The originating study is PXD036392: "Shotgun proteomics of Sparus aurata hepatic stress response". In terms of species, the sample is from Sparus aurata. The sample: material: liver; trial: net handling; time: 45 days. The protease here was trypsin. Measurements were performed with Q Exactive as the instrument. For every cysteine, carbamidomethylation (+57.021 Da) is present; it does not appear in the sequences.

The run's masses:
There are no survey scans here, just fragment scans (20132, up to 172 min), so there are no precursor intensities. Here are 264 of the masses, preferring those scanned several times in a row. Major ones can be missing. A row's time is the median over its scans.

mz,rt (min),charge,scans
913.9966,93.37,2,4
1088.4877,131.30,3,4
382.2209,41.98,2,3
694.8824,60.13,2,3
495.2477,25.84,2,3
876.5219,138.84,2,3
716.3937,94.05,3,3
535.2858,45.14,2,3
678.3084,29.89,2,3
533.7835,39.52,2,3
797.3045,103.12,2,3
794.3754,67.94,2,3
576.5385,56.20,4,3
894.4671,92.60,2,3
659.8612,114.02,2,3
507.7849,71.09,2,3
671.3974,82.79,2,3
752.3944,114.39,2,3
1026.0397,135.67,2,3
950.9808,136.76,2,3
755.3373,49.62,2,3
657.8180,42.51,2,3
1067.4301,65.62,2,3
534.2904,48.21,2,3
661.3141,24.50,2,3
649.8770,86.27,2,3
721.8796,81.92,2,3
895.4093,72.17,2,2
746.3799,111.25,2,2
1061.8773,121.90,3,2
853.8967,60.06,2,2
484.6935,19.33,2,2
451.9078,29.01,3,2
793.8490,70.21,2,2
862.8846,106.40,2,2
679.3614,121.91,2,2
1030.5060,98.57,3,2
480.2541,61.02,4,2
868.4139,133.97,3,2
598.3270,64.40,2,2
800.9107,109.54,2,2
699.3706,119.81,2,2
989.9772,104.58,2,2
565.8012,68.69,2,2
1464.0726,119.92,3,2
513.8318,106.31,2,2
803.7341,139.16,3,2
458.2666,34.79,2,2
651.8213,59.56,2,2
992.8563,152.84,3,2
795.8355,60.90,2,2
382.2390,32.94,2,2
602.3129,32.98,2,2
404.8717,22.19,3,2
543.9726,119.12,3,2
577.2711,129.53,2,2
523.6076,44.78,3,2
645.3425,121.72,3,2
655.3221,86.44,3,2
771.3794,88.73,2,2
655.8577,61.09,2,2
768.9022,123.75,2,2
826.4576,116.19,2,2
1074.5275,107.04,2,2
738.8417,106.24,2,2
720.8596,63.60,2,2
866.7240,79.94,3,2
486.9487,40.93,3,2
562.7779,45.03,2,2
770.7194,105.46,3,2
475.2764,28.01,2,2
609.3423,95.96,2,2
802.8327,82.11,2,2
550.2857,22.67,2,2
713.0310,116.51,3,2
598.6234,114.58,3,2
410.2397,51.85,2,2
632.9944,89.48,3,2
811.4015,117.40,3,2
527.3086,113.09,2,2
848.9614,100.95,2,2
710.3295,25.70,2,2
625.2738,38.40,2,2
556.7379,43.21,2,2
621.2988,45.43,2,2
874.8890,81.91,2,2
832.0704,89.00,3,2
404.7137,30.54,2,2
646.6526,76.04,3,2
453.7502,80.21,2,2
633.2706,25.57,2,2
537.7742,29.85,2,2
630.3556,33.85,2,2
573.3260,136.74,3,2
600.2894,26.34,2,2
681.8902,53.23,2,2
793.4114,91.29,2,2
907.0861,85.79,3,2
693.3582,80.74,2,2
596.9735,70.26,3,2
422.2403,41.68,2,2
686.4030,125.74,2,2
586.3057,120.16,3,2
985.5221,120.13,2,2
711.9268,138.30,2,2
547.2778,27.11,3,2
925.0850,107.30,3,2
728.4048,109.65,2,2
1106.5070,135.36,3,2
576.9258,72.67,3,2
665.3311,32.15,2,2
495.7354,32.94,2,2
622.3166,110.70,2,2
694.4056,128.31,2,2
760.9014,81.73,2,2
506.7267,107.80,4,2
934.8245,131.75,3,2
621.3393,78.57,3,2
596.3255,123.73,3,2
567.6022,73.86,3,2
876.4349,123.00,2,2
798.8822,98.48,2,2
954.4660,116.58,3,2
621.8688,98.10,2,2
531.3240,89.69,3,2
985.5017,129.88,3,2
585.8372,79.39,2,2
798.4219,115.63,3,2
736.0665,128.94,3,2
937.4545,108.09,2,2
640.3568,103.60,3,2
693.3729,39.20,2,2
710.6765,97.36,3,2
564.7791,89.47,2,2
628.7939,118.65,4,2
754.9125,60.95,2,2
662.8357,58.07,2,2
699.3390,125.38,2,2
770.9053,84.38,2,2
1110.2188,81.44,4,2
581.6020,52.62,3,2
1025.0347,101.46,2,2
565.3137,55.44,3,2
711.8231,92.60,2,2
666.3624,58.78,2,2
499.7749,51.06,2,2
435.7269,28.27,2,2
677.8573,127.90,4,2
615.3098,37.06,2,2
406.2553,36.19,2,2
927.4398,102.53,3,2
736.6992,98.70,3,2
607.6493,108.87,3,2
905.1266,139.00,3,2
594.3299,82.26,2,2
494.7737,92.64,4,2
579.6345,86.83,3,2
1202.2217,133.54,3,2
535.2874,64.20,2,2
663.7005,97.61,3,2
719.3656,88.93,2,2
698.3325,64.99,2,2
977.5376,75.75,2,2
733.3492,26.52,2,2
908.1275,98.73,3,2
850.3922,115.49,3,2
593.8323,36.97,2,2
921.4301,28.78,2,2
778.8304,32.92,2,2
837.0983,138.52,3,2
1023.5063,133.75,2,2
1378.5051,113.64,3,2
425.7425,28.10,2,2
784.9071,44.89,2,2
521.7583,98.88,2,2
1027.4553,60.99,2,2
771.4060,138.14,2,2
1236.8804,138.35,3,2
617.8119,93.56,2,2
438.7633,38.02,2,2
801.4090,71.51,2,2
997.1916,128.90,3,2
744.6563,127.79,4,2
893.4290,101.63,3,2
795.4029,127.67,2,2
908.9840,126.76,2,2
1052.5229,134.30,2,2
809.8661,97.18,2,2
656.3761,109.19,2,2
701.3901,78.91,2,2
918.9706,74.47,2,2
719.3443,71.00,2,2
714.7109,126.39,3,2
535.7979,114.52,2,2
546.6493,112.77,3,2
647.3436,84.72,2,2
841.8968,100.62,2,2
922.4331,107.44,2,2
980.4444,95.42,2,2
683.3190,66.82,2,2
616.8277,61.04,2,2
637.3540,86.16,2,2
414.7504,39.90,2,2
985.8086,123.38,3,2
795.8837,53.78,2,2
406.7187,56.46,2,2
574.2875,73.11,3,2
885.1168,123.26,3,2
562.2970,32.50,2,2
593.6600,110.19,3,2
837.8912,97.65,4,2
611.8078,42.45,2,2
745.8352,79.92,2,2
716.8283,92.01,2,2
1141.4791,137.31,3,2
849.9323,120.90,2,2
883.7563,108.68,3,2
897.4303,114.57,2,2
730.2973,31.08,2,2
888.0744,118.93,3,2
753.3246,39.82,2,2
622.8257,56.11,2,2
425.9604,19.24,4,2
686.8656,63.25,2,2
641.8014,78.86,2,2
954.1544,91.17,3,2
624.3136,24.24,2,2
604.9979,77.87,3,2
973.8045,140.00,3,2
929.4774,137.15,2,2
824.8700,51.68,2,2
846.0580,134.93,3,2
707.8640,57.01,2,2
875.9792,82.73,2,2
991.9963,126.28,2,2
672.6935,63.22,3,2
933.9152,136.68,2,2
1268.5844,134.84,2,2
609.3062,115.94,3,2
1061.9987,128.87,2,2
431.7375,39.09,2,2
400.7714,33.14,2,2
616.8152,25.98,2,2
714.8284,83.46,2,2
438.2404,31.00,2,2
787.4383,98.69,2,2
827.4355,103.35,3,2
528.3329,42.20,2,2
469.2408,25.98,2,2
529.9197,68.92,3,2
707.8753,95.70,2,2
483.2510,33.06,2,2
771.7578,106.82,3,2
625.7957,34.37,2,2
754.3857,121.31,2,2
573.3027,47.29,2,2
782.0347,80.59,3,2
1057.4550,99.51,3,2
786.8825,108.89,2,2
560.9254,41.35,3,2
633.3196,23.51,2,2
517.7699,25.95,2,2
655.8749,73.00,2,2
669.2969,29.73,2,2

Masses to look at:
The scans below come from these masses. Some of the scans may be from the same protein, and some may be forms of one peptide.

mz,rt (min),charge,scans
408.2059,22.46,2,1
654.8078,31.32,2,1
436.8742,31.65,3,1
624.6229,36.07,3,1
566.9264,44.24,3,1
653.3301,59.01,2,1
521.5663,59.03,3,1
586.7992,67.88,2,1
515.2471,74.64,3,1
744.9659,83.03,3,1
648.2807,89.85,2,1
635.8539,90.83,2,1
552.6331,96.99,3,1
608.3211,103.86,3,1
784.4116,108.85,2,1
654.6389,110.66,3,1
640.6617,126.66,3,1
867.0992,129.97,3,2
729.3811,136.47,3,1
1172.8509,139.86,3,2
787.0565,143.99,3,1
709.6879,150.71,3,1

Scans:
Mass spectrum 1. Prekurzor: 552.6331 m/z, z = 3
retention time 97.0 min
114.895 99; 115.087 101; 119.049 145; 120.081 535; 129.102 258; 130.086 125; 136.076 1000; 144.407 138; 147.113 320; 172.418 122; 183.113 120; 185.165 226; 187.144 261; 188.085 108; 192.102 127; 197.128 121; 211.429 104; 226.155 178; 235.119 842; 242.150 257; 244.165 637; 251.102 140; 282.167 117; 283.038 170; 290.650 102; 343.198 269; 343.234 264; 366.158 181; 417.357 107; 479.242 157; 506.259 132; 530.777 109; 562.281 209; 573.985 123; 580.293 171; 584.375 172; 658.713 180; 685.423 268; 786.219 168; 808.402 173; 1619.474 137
Ion assignments:
  147.113 y1 +K
  244.165 y2 +P
  343.234 y3 +V
  584.375 y5 +IQ
  685.423 y6 +T
  235.119 b2 +PH
  366.158 b3 +M
  479.242 b4 +I
  580.293 b5 +T
  290.650 b5 2+
  808.402 b7 +LD
  129.102 y1-H2O
  130.086 y1-NH3
  226.155 y2-H2O
  562.281 b5-H2O
  197.128 internal VP
  242.150 internal IQ
  343.198 internal TIQ
  506.259 internal YTIQ
  136.076 immonium Y
ID: PHMITLDYTIQVPK - 0.99

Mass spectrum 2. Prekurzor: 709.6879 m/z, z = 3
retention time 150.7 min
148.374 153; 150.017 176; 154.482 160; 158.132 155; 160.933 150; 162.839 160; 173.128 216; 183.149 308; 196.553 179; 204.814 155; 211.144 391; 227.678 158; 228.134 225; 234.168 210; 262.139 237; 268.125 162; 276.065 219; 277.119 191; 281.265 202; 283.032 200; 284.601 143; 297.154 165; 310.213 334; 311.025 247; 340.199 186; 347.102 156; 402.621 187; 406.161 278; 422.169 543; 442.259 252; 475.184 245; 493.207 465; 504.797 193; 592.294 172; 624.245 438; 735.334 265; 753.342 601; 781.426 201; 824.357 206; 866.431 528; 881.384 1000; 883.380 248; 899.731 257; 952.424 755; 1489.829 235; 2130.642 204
Ion assignments:
  262.139 y2 +DK
  422.169 y3 +C
  493.207 y4 +A
  624.245 y5 +M
  824.357 y7 +LS
  881.384 y8 +G
  952.424 y9 +A
  753.342 b6
  866.431 b7 +L
  735.334 b6-H2O
  173.128 a2
  183.149 internal LP-CO
  211.144 internal LP
  228.134 internal VAG
  276.065 internal CD
  277.119 internal FE
  310.213 internal PLV
  347.102 internal ACD
  406.161 internal FEE
ID: LSFEEFLPLVAGLSMACDK - 0.99

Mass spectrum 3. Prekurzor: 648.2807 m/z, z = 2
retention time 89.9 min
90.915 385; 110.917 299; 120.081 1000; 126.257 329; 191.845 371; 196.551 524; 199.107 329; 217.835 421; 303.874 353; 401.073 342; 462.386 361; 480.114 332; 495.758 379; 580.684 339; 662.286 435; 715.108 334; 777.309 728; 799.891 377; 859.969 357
Ion assignments:
  662.286 y5
  777.309 y6 +D
  120.081 immonium F
ID: EEFLDGDEWR - 0.60

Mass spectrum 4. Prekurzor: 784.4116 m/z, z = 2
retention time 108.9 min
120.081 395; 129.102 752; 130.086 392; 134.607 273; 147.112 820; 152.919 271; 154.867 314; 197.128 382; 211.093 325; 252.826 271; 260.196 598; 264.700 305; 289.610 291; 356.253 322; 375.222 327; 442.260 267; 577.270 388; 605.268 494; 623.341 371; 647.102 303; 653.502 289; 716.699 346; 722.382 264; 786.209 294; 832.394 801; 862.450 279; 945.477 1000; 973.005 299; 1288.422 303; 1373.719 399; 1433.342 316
Ion assignments:
  147.112 y1 +K
  260.196 y2 +I
  375.222 y3 +D
  623.341 y5 +FT
  605.268 b6
  832.394 b8 +VQ
  945.477 b9 +I
  129.102 y1-H2O
  130.086 y1-NH3
  197.128 a2
  577.270 a6
  120.081 immonium F
ID: (-17.03)-QIGADHVQIFTDIK - 0.90

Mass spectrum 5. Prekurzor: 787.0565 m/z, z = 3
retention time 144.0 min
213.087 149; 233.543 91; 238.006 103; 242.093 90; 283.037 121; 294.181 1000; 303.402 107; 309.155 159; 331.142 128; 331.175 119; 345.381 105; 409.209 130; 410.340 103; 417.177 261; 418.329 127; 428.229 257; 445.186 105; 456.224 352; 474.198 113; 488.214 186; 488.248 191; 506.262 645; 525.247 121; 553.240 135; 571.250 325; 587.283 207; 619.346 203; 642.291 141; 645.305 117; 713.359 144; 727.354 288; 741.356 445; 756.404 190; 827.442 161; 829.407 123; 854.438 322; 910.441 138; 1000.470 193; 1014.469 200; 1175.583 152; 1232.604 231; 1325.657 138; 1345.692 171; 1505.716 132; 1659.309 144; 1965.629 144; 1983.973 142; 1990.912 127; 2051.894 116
Ion assignments:
  294.181 y2 +FK
  409.209 y3 +D
  506.262 y4 +P
  619.346 y5 +L
  756.404 y6 +H
  827.442 y7 +A
  1175.583 y10 +NSF
  1232.604 y11 +G
  1345.692 y12 +L
  1505.716 y13 +C
  309.155 b4
  456.224 b5 +F
  571.250 b6 +D
  642.291 b7 +A
  741.356 b8 +V
  854.438 b9 +I
  1014.469 b10 +C
  488.248 y4-H2O
  553.240 b6-H2O
  428.229 a5
  713.359 a8
  213.087 internal PD
  331.142 internal CLG
  417.177 internal PGFD
  445.186 internal CLGN
  488.214 internal PGFDA
  587.283 internal PGFDAV
ID: PGPGFDAVICLGNSFAHLPDFK - 0.99

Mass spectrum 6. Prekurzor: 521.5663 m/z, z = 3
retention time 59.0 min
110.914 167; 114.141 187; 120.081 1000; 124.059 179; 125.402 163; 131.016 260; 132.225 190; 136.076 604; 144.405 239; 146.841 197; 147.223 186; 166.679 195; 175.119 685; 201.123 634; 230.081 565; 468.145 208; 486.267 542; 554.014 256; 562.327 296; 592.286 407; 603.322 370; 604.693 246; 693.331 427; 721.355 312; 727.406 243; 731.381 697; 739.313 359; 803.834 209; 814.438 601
Ion assignments:
  175.119 y1 +R
  592.286 y5
  693.331 y6 +T
  739.313 b6
ID: TDWHQAMTGMTQR - 0.90

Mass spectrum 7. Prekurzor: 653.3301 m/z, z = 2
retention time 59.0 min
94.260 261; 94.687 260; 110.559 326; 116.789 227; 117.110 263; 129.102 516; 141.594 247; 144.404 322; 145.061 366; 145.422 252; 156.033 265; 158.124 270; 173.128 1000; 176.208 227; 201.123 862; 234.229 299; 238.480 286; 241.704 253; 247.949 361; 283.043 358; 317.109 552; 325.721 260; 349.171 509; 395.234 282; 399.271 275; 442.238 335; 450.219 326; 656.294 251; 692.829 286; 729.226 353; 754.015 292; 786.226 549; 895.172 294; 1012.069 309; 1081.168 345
Ion assignments:
  349.171 y3 +SDK
  450.219 y4 +T
  145.061 b2 +SG
  317.109 b4 +GD
  129.102 y1-H2O
ID: SGGDIDIVVTSDK - 0.90

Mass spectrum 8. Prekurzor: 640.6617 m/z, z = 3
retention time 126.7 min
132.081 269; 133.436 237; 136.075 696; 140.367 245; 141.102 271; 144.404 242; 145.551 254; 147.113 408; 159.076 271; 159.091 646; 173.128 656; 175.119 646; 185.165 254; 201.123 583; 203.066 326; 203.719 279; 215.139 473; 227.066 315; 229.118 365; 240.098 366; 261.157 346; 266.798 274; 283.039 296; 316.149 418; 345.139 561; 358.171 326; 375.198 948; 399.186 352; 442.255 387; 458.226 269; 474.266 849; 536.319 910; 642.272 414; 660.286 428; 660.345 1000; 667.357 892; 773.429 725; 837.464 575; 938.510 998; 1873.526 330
Ion assignments:
  147.113 y1 +K
  261.157 y2 +N
  375.198 y3 +N
  474.266 y4 +V
  660.345 y5 +W
  773.429 y6 +L
  203.066 b2 +SD
  316.149 b3 +L
  660.286 b6 +TQD
  358.171 y3-NH3
  399.186 b4-H2O
  642.272 b6-H2O
  345.139 internal TQD
  458.226 internal DLTQ
  159.091 immonium W
ID: SDLTQDISTSVLWVNNK - 0.99

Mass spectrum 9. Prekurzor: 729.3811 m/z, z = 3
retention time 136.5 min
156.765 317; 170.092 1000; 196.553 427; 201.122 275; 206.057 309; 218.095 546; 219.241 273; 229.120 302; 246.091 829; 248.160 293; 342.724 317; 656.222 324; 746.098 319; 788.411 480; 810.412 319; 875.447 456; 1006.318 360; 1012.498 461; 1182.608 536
Ion assignments:
  248.160 y2 +TK
  788.411 y7
  875.447 y8 +S
  1012.498 y9 +H
  1182.608 y11 +GL
  246.091 b2 +NM
  218.095 a2
ID: NMGTLFGLGLGLHSPLNSETK - 0.90

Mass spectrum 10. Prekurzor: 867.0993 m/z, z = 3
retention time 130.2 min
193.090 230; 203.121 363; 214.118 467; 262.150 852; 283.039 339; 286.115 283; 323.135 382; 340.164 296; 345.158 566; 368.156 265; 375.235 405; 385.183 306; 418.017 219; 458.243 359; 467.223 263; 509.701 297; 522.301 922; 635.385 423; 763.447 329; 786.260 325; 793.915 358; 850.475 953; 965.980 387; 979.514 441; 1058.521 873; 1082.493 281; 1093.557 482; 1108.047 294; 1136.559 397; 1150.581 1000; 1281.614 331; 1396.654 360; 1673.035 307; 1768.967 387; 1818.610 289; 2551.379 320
Ion assignments:
  793.915 y13 2+
  1058.521 y17 2+
  1108.047 y18 2+ +V
  1136.559 y19 2+ +G
  214.118 b2 +VN
  385.183 b4 +NG
  368.156 b4-NH3
  467.223 b5-NH3
  286.115 internal NNG
ID: VNNGVWDLDRPLEDDCSLQLLK - 0.60

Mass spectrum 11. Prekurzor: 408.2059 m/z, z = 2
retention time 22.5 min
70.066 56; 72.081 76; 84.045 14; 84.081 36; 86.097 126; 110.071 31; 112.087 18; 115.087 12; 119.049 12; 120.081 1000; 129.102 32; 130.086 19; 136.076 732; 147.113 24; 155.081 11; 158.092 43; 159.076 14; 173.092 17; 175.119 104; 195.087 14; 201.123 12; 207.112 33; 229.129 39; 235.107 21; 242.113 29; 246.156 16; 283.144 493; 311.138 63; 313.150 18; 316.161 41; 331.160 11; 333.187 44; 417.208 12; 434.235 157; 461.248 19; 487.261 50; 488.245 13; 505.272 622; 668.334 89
Ion assignments:
  175.119 y1 +R
  246.156 y2 +A
  333.187 y3 +S
  434.235 y4 +T
  505.272 y5 +A
  668.334 y6 +Y
  311.138 b2 +FY
  158.092 y1-NH3
  229.129 y2-NH3
  316.161 y3-NH3
  417.208 y4-NH3
  487.261 y5-H2O
  488.245 y5-NH3
  283.144 a2
  155.081 internal AT-H2O
  159.076 internal SA
  173.092 internal AT
  207.112 internal YA-CO
  235.107 internal YA
  331.160 internal ATSA
  112.087 immonium R-NH3
  120.081 immonium F
  136.076 immonium Y
ID: FYATSAR - 0.99

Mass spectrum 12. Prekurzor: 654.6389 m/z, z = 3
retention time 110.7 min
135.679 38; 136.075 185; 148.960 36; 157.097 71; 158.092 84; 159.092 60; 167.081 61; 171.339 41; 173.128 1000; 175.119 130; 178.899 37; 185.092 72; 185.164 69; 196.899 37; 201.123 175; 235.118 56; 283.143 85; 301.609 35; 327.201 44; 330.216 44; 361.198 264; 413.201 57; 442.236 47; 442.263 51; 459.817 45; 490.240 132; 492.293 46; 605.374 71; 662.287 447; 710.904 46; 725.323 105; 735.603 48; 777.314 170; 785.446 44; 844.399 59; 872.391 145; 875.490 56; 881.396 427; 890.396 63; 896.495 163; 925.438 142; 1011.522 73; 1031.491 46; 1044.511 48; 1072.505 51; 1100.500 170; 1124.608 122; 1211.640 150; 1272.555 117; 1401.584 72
Ion assignments:
  175.119 y1 +R
  361.198 y2 +W
  490.240 y3 +E
  662.287 y5 +GD
  777.314 y6 +D
  890.396 y7 +L
  881.396 y13 2+
  201.123 b2 +TV
  925.438 b7
  1072.505 b8 +F
  158.092 y1-NH3
  872.391 y7-H2O
  173.128 a2
  1044.511 a8
  136.075 immonium Y
  159.092 immonium W
ID: TVYFREEFLDGDEWR - 0.99

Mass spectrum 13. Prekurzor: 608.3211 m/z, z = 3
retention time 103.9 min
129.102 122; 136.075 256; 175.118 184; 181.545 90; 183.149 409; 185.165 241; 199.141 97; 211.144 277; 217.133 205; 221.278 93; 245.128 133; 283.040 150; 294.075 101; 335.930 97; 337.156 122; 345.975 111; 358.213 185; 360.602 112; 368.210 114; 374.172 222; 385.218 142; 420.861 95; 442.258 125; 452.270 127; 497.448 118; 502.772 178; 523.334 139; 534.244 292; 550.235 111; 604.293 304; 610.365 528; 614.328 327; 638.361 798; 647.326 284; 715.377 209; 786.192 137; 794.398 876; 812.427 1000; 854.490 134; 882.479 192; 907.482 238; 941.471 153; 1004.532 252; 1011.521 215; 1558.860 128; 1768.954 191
Ion assignments:
  175.118 y1 +R
  614.328 y4 +YIY
  715.377 y5 +T
  812.427 y6 +P
  941.471 y7 +E
  385.218 b3 +DIR
  638.361 b6 +PGV
  368.210 b7 2+ +P
  882.479 b8 +F
  1011.521 b9 +E
  610.365 a6
  854.490 a8
  374.172 internal PFE
  136.075 immonium Y
ID: DIRPGVPFEPTYIYR - 0.99

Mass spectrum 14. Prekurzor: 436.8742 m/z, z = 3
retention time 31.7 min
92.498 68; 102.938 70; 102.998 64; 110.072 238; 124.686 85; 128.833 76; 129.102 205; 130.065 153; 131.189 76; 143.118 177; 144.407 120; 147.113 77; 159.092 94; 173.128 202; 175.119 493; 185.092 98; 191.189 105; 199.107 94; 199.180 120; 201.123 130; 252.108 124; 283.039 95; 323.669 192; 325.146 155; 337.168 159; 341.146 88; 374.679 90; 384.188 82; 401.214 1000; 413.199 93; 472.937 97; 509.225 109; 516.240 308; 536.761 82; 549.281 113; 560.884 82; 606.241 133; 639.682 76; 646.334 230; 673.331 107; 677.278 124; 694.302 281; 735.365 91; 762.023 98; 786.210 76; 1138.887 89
Ion assignments:
  175.119 y1 +R
  401.214 y3 +PE
  516.240 y4 +D
  252.108 b3 +GGH
  509.225 b5 +WA
  694.302 b7 +NA
  384.188 y3-NH3
  606.241 b6-NH3
  677.278 b7-NH3
  110.072 immonium H
  159.092 immonium W
ID: GGHWANAVDPER - 0.99

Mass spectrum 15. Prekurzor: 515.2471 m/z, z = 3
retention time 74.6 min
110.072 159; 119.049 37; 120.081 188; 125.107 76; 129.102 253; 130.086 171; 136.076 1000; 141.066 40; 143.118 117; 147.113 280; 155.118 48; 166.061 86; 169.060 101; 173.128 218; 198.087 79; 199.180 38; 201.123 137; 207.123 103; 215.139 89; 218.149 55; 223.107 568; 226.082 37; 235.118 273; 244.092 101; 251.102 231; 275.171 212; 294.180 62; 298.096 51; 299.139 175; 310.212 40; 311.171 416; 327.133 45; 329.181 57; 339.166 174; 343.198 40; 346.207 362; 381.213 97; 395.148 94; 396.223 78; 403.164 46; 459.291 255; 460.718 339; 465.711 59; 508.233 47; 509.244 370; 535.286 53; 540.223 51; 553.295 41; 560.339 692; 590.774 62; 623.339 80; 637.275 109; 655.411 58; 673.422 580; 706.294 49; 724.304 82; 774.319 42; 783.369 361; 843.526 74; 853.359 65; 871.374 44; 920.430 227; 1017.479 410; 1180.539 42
Ion assignments:
  147.113 y1 +K
  294.180 y2 +F
  381.213 y3 +S
  623.339 y5 +LE
  783.369 y6 +C
  920.430 y7 +H
  460.718 y7 2+
  1017.479 y8 +P
  509.244 y8 2+
  1180.539 y9 +Y
  590.774 y9 2+
  201.123 b2 +LS
  129.102 y1-H2O
  130.086 y1-NH3
  173.128 a2
  395.148 internal PHC
  403.164 internal CLE
  508.233 internal PHCL
  540.223 internal HCLE
  637.275 internal PHCLE
  724.304 internal PHCLES
  110.072 immonium H
  120.081 immonium F
  136.076 immonium Y
ID: LSYYPHCLESFK - 0.99

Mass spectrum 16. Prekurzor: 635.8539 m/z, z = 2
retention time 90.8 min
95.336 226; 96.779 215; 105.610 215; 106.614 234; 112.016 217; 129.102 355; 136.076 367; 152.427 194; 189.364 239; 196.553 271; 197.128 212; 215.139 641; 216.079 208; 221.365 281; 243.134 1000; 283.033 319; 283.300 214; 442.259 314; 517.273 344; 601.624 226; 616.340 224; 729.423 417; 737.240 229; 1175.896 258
Ion assignments:
  517.273 y5
  616.340 y6 +V
  729.423 y7 +I
  243.134 b2 +LE
  129.102 y1-H2O
  215.139 a2
ID: LEIDAIVNAANK - 0.90

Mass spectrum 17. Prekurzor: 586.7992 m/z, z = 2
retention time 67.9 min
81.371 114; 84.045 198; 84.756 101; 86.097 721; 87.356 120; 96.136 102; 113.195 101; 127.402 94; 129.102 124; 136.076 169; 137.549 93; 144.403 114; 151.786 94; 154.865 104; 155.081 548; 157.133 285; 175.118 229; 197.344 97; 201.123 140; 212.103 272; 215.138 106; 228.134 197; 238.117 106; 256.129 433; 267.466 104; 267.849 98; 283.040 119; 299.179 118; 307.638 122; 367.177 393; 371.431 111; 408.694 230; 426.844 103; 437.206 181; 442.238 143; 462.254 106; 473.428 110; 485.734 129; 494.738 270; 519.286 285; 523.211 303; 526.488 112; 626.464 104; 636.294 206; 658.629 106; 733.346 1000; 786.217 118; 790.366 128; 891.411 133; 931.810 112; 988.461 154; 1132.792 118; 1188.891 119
Ion assignments:
  175.118 y1 +R
  523.211 y4 +GCM
  636.294 y5 +L
  733.346 y6 +P
  367.177 y6 2+
  891.411 y8 +GT
  988.461 y9 +P
  494.738 y9 2+
  408.694 y7-H2O 2+
  437.206 y8-H2O 2+
  485.734 y9-H2O 2+
  519.286 b6-H2O
  157.133 a2
  155.081 internal PG
  238.117 internal PGT-H2O
  256.129 internal PGT
  86.097 immonium L/I
ID: ALPGTPLGCMR - 0.98

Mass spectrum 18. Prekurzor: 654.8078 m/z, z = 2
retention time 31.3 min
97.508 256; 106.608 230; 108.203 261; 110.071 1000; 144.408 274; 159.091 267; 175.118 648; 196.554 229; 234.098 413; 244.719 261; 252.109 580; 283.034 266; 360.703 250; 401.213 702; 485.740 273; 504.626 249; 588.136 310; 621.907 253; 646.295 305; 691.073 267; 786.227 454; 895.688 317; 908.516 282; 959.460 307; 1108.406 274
Same neutral mass as scan 14, at another charge and at about the same time. The peaks in common include scan 14's b3, y1 and y3.
Ion assignments:
  175.118 y1 +R
  401.213 y3 +PE
  252.109 b3 +GGH
  234.098 b3-H2O
  646.295 prec-NH3 2+
  110.071 immonium H
  159.091 immonium W
ID: GGHWANAVDPER - 0.90

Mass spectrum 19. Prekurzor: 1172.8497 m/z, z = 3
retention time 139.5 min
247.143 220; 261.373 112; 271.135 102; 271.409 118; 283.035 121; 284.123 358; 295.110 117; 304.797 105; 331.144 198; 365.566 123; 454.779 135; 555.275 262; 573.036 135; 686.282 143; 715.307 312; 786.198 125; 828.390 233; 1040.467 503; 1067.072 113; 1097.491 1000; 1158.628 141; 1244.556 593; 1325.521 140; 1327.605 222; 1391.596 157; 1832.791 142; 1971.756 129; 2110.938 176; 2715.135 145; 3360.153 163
Ion assignments:
  555.275 y5
  715.307 y6 +C
  828.390 y7 +I
  1040.467 y9 +PD
  1097.491 y10 +G
  1244.556 y11 +F
  1391.596 y12 +M(+15.99)
  247.143 b2 +VF
  284.123 internal PAD
  295.110 internal M(+15.99)F
  331.144 internal ICG
ID: VFPADLDQTAMHGESSYYIM(+15.99)FGPDICGYSTK - 0.85

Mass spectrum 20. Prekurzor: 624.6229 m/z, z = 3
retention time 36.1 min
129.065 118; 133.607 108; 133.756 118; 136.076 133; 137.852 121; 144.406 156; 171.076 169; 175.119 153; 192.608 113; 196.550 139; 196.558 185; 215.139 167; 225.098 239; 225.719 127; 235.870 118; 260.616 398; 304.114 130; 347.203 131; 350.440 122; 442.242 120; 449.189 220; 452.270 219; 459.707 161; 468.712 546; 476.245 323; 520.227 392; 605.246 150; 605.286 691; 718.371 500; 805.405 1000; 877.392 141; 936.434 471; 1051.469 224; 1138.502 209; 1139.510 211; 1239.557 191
Ion assignments:
  175.119 y1 +R
  347.203 y3 +TA
  476.245 y4 +E
  605.286 y5 +E
  718.371 y6 +I
  805.405 y7 +S
  1051.469 y9 +DM
  1138.502 y10 +S
  1239.557 y11 +T
  225.098 b2 +HS
  449.189 b4 +SH
  520.227 b5 +A
  260.616 b5 2+
  468.712 b9 2+
  459.707 b9-H2O 2+
  936.434 prec 2+
  215.139 internal LT
  304.114 internal TSD
  1139.510 y10 isotope
ID: HSSHALTSDMSIEETAR - 0.99

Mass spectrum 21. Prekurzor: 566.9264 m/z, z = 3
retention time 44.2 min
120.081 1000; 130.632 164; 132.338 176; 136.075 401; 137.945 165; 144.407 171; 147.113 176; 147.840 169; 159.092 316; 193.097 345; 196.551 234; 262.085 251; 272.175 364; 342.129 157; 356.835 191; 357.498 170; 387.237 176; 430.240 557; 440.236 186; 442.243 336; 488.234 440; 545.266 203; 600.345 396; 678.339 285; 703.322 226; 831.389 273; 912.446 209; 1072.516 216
Ion assignments:
  147.113 y1 +K
  488.234 y4 +PED
  703.322 y6 +TN
  831.389 y7 +Q
  262.085 b2 +TC
  342.129 internal PED
  120.081 immonium F
ID: TCTSVAFTQTNPEDK - 0.90

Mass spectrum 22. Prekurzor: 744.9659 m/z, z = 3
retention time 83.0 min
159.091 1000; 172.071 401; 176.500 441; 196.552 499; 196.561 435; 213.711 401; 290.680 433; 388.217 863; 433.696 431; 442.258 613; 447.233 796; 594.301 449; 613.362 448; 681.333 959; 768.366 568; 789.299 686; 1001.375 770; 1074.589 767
Ion assignments:
  447.233 y3 +WNK
  594.301 y4 +F
  681.333 y5 +S
  768.366 y6 +S
  789.299 b6
  1001.375 b8-H2O
  159.091 immonium W
ID: (+42.01)-TTEYHDETEDDSSSFWNK - 0.90

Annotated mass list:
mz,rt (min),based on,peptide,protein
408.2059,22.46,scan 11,FYATSAR,calr3b
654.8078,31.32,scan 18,GGHWANAVDPER,Zgc:162297 (A0A671U2T2)
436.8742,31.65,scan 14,GGHWANAVDPER,Zgc:162297 (A0A671U2T2)
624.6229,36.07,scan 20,HSSHALTSDMSIEETAR,Zgc:162297 (A0A671U2T2)
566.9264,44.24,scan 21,TCTSVAFTQTNPEDK,RPL7A
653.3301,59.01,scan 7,SGGDIDIVVTSDK,PRRC1
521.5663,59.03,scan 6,TDWHQAMTGMTQR,PRRC1
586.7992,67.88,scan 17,ALPGTPLGCMR,Zgc:162297 (A0A671U2T2)
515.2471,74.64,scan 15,LSYYPHCLESFK,GNMT
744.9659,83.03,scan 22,(+42.01)-TTEYHDETEDDSSSFWNK,CLEC10A
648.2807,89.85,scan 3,EEFLDGDEWR (uncertain),"calr3b, if the peptide is right"
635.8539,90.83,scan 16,LEIDAIVNAANK,MACROD1
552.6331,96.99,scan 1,PHMITLDYTIQVPK,GNMT
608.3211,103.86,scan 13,DIRPGVPFEPTYIYR,USP10
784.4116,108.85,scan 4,(-17.03)-QIGADHVQIFTDIK,Zgc:162297 (A0A671U2T2)
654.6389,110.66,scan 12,TVYFREEFLDGDEWR,calr3b
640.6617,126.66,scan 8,SDLTQDISTSVLWVNNK,GNMT
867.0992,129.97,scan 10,VNNGVWDLDRPLEDDCSLQLLK (uncertain),"TARS1, if the peptide is right"
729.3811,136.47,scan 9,NMGTLFGLGLGLHSPLNSETK,g6pc1a.1
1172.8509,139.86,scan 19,VFPADLDQTAMHGESSYYIM(+15.99)FGPDICGYSTK,calr3b
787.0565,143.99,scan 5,PGPGFDAVICLGNSFAHLPDFK,GNMT
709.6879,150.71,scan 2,LSFEEFLPLVAGLSMACDK,Protein S100-A1-like (A0A671W834)

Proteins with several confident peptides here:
- Scans 1, 5, 8 and 15: 4 peptides of Glycine N-methyltransferase (GNMT, A0A671WPK4). These scans cover residues 129-150, 199-229 and 243-254 of its 295 residues.
- Scans 4, 14, 17, 18 and 20: 4 peptides of Zgc:162297 (zgc:162297, A0A671U2T2). These scans cover residues 22-32, 146-159, 162-178 and 244-255 of its 268 residues.
- Scans 6 and 7: 2 peptides of Proline-rich coiled-coil 1 (PRRC1, A0A671VMJ7). These scans cover residues 243-255 and 399-411 of its 434 residues.
- Scans 11, 12 and 19: 3 peptides of Calreticulin (calr3b, A0A671YW03). These scans cover residues 19-33, 73-79 and 111-141 of its 446 residues. Scan 3 may belong here too.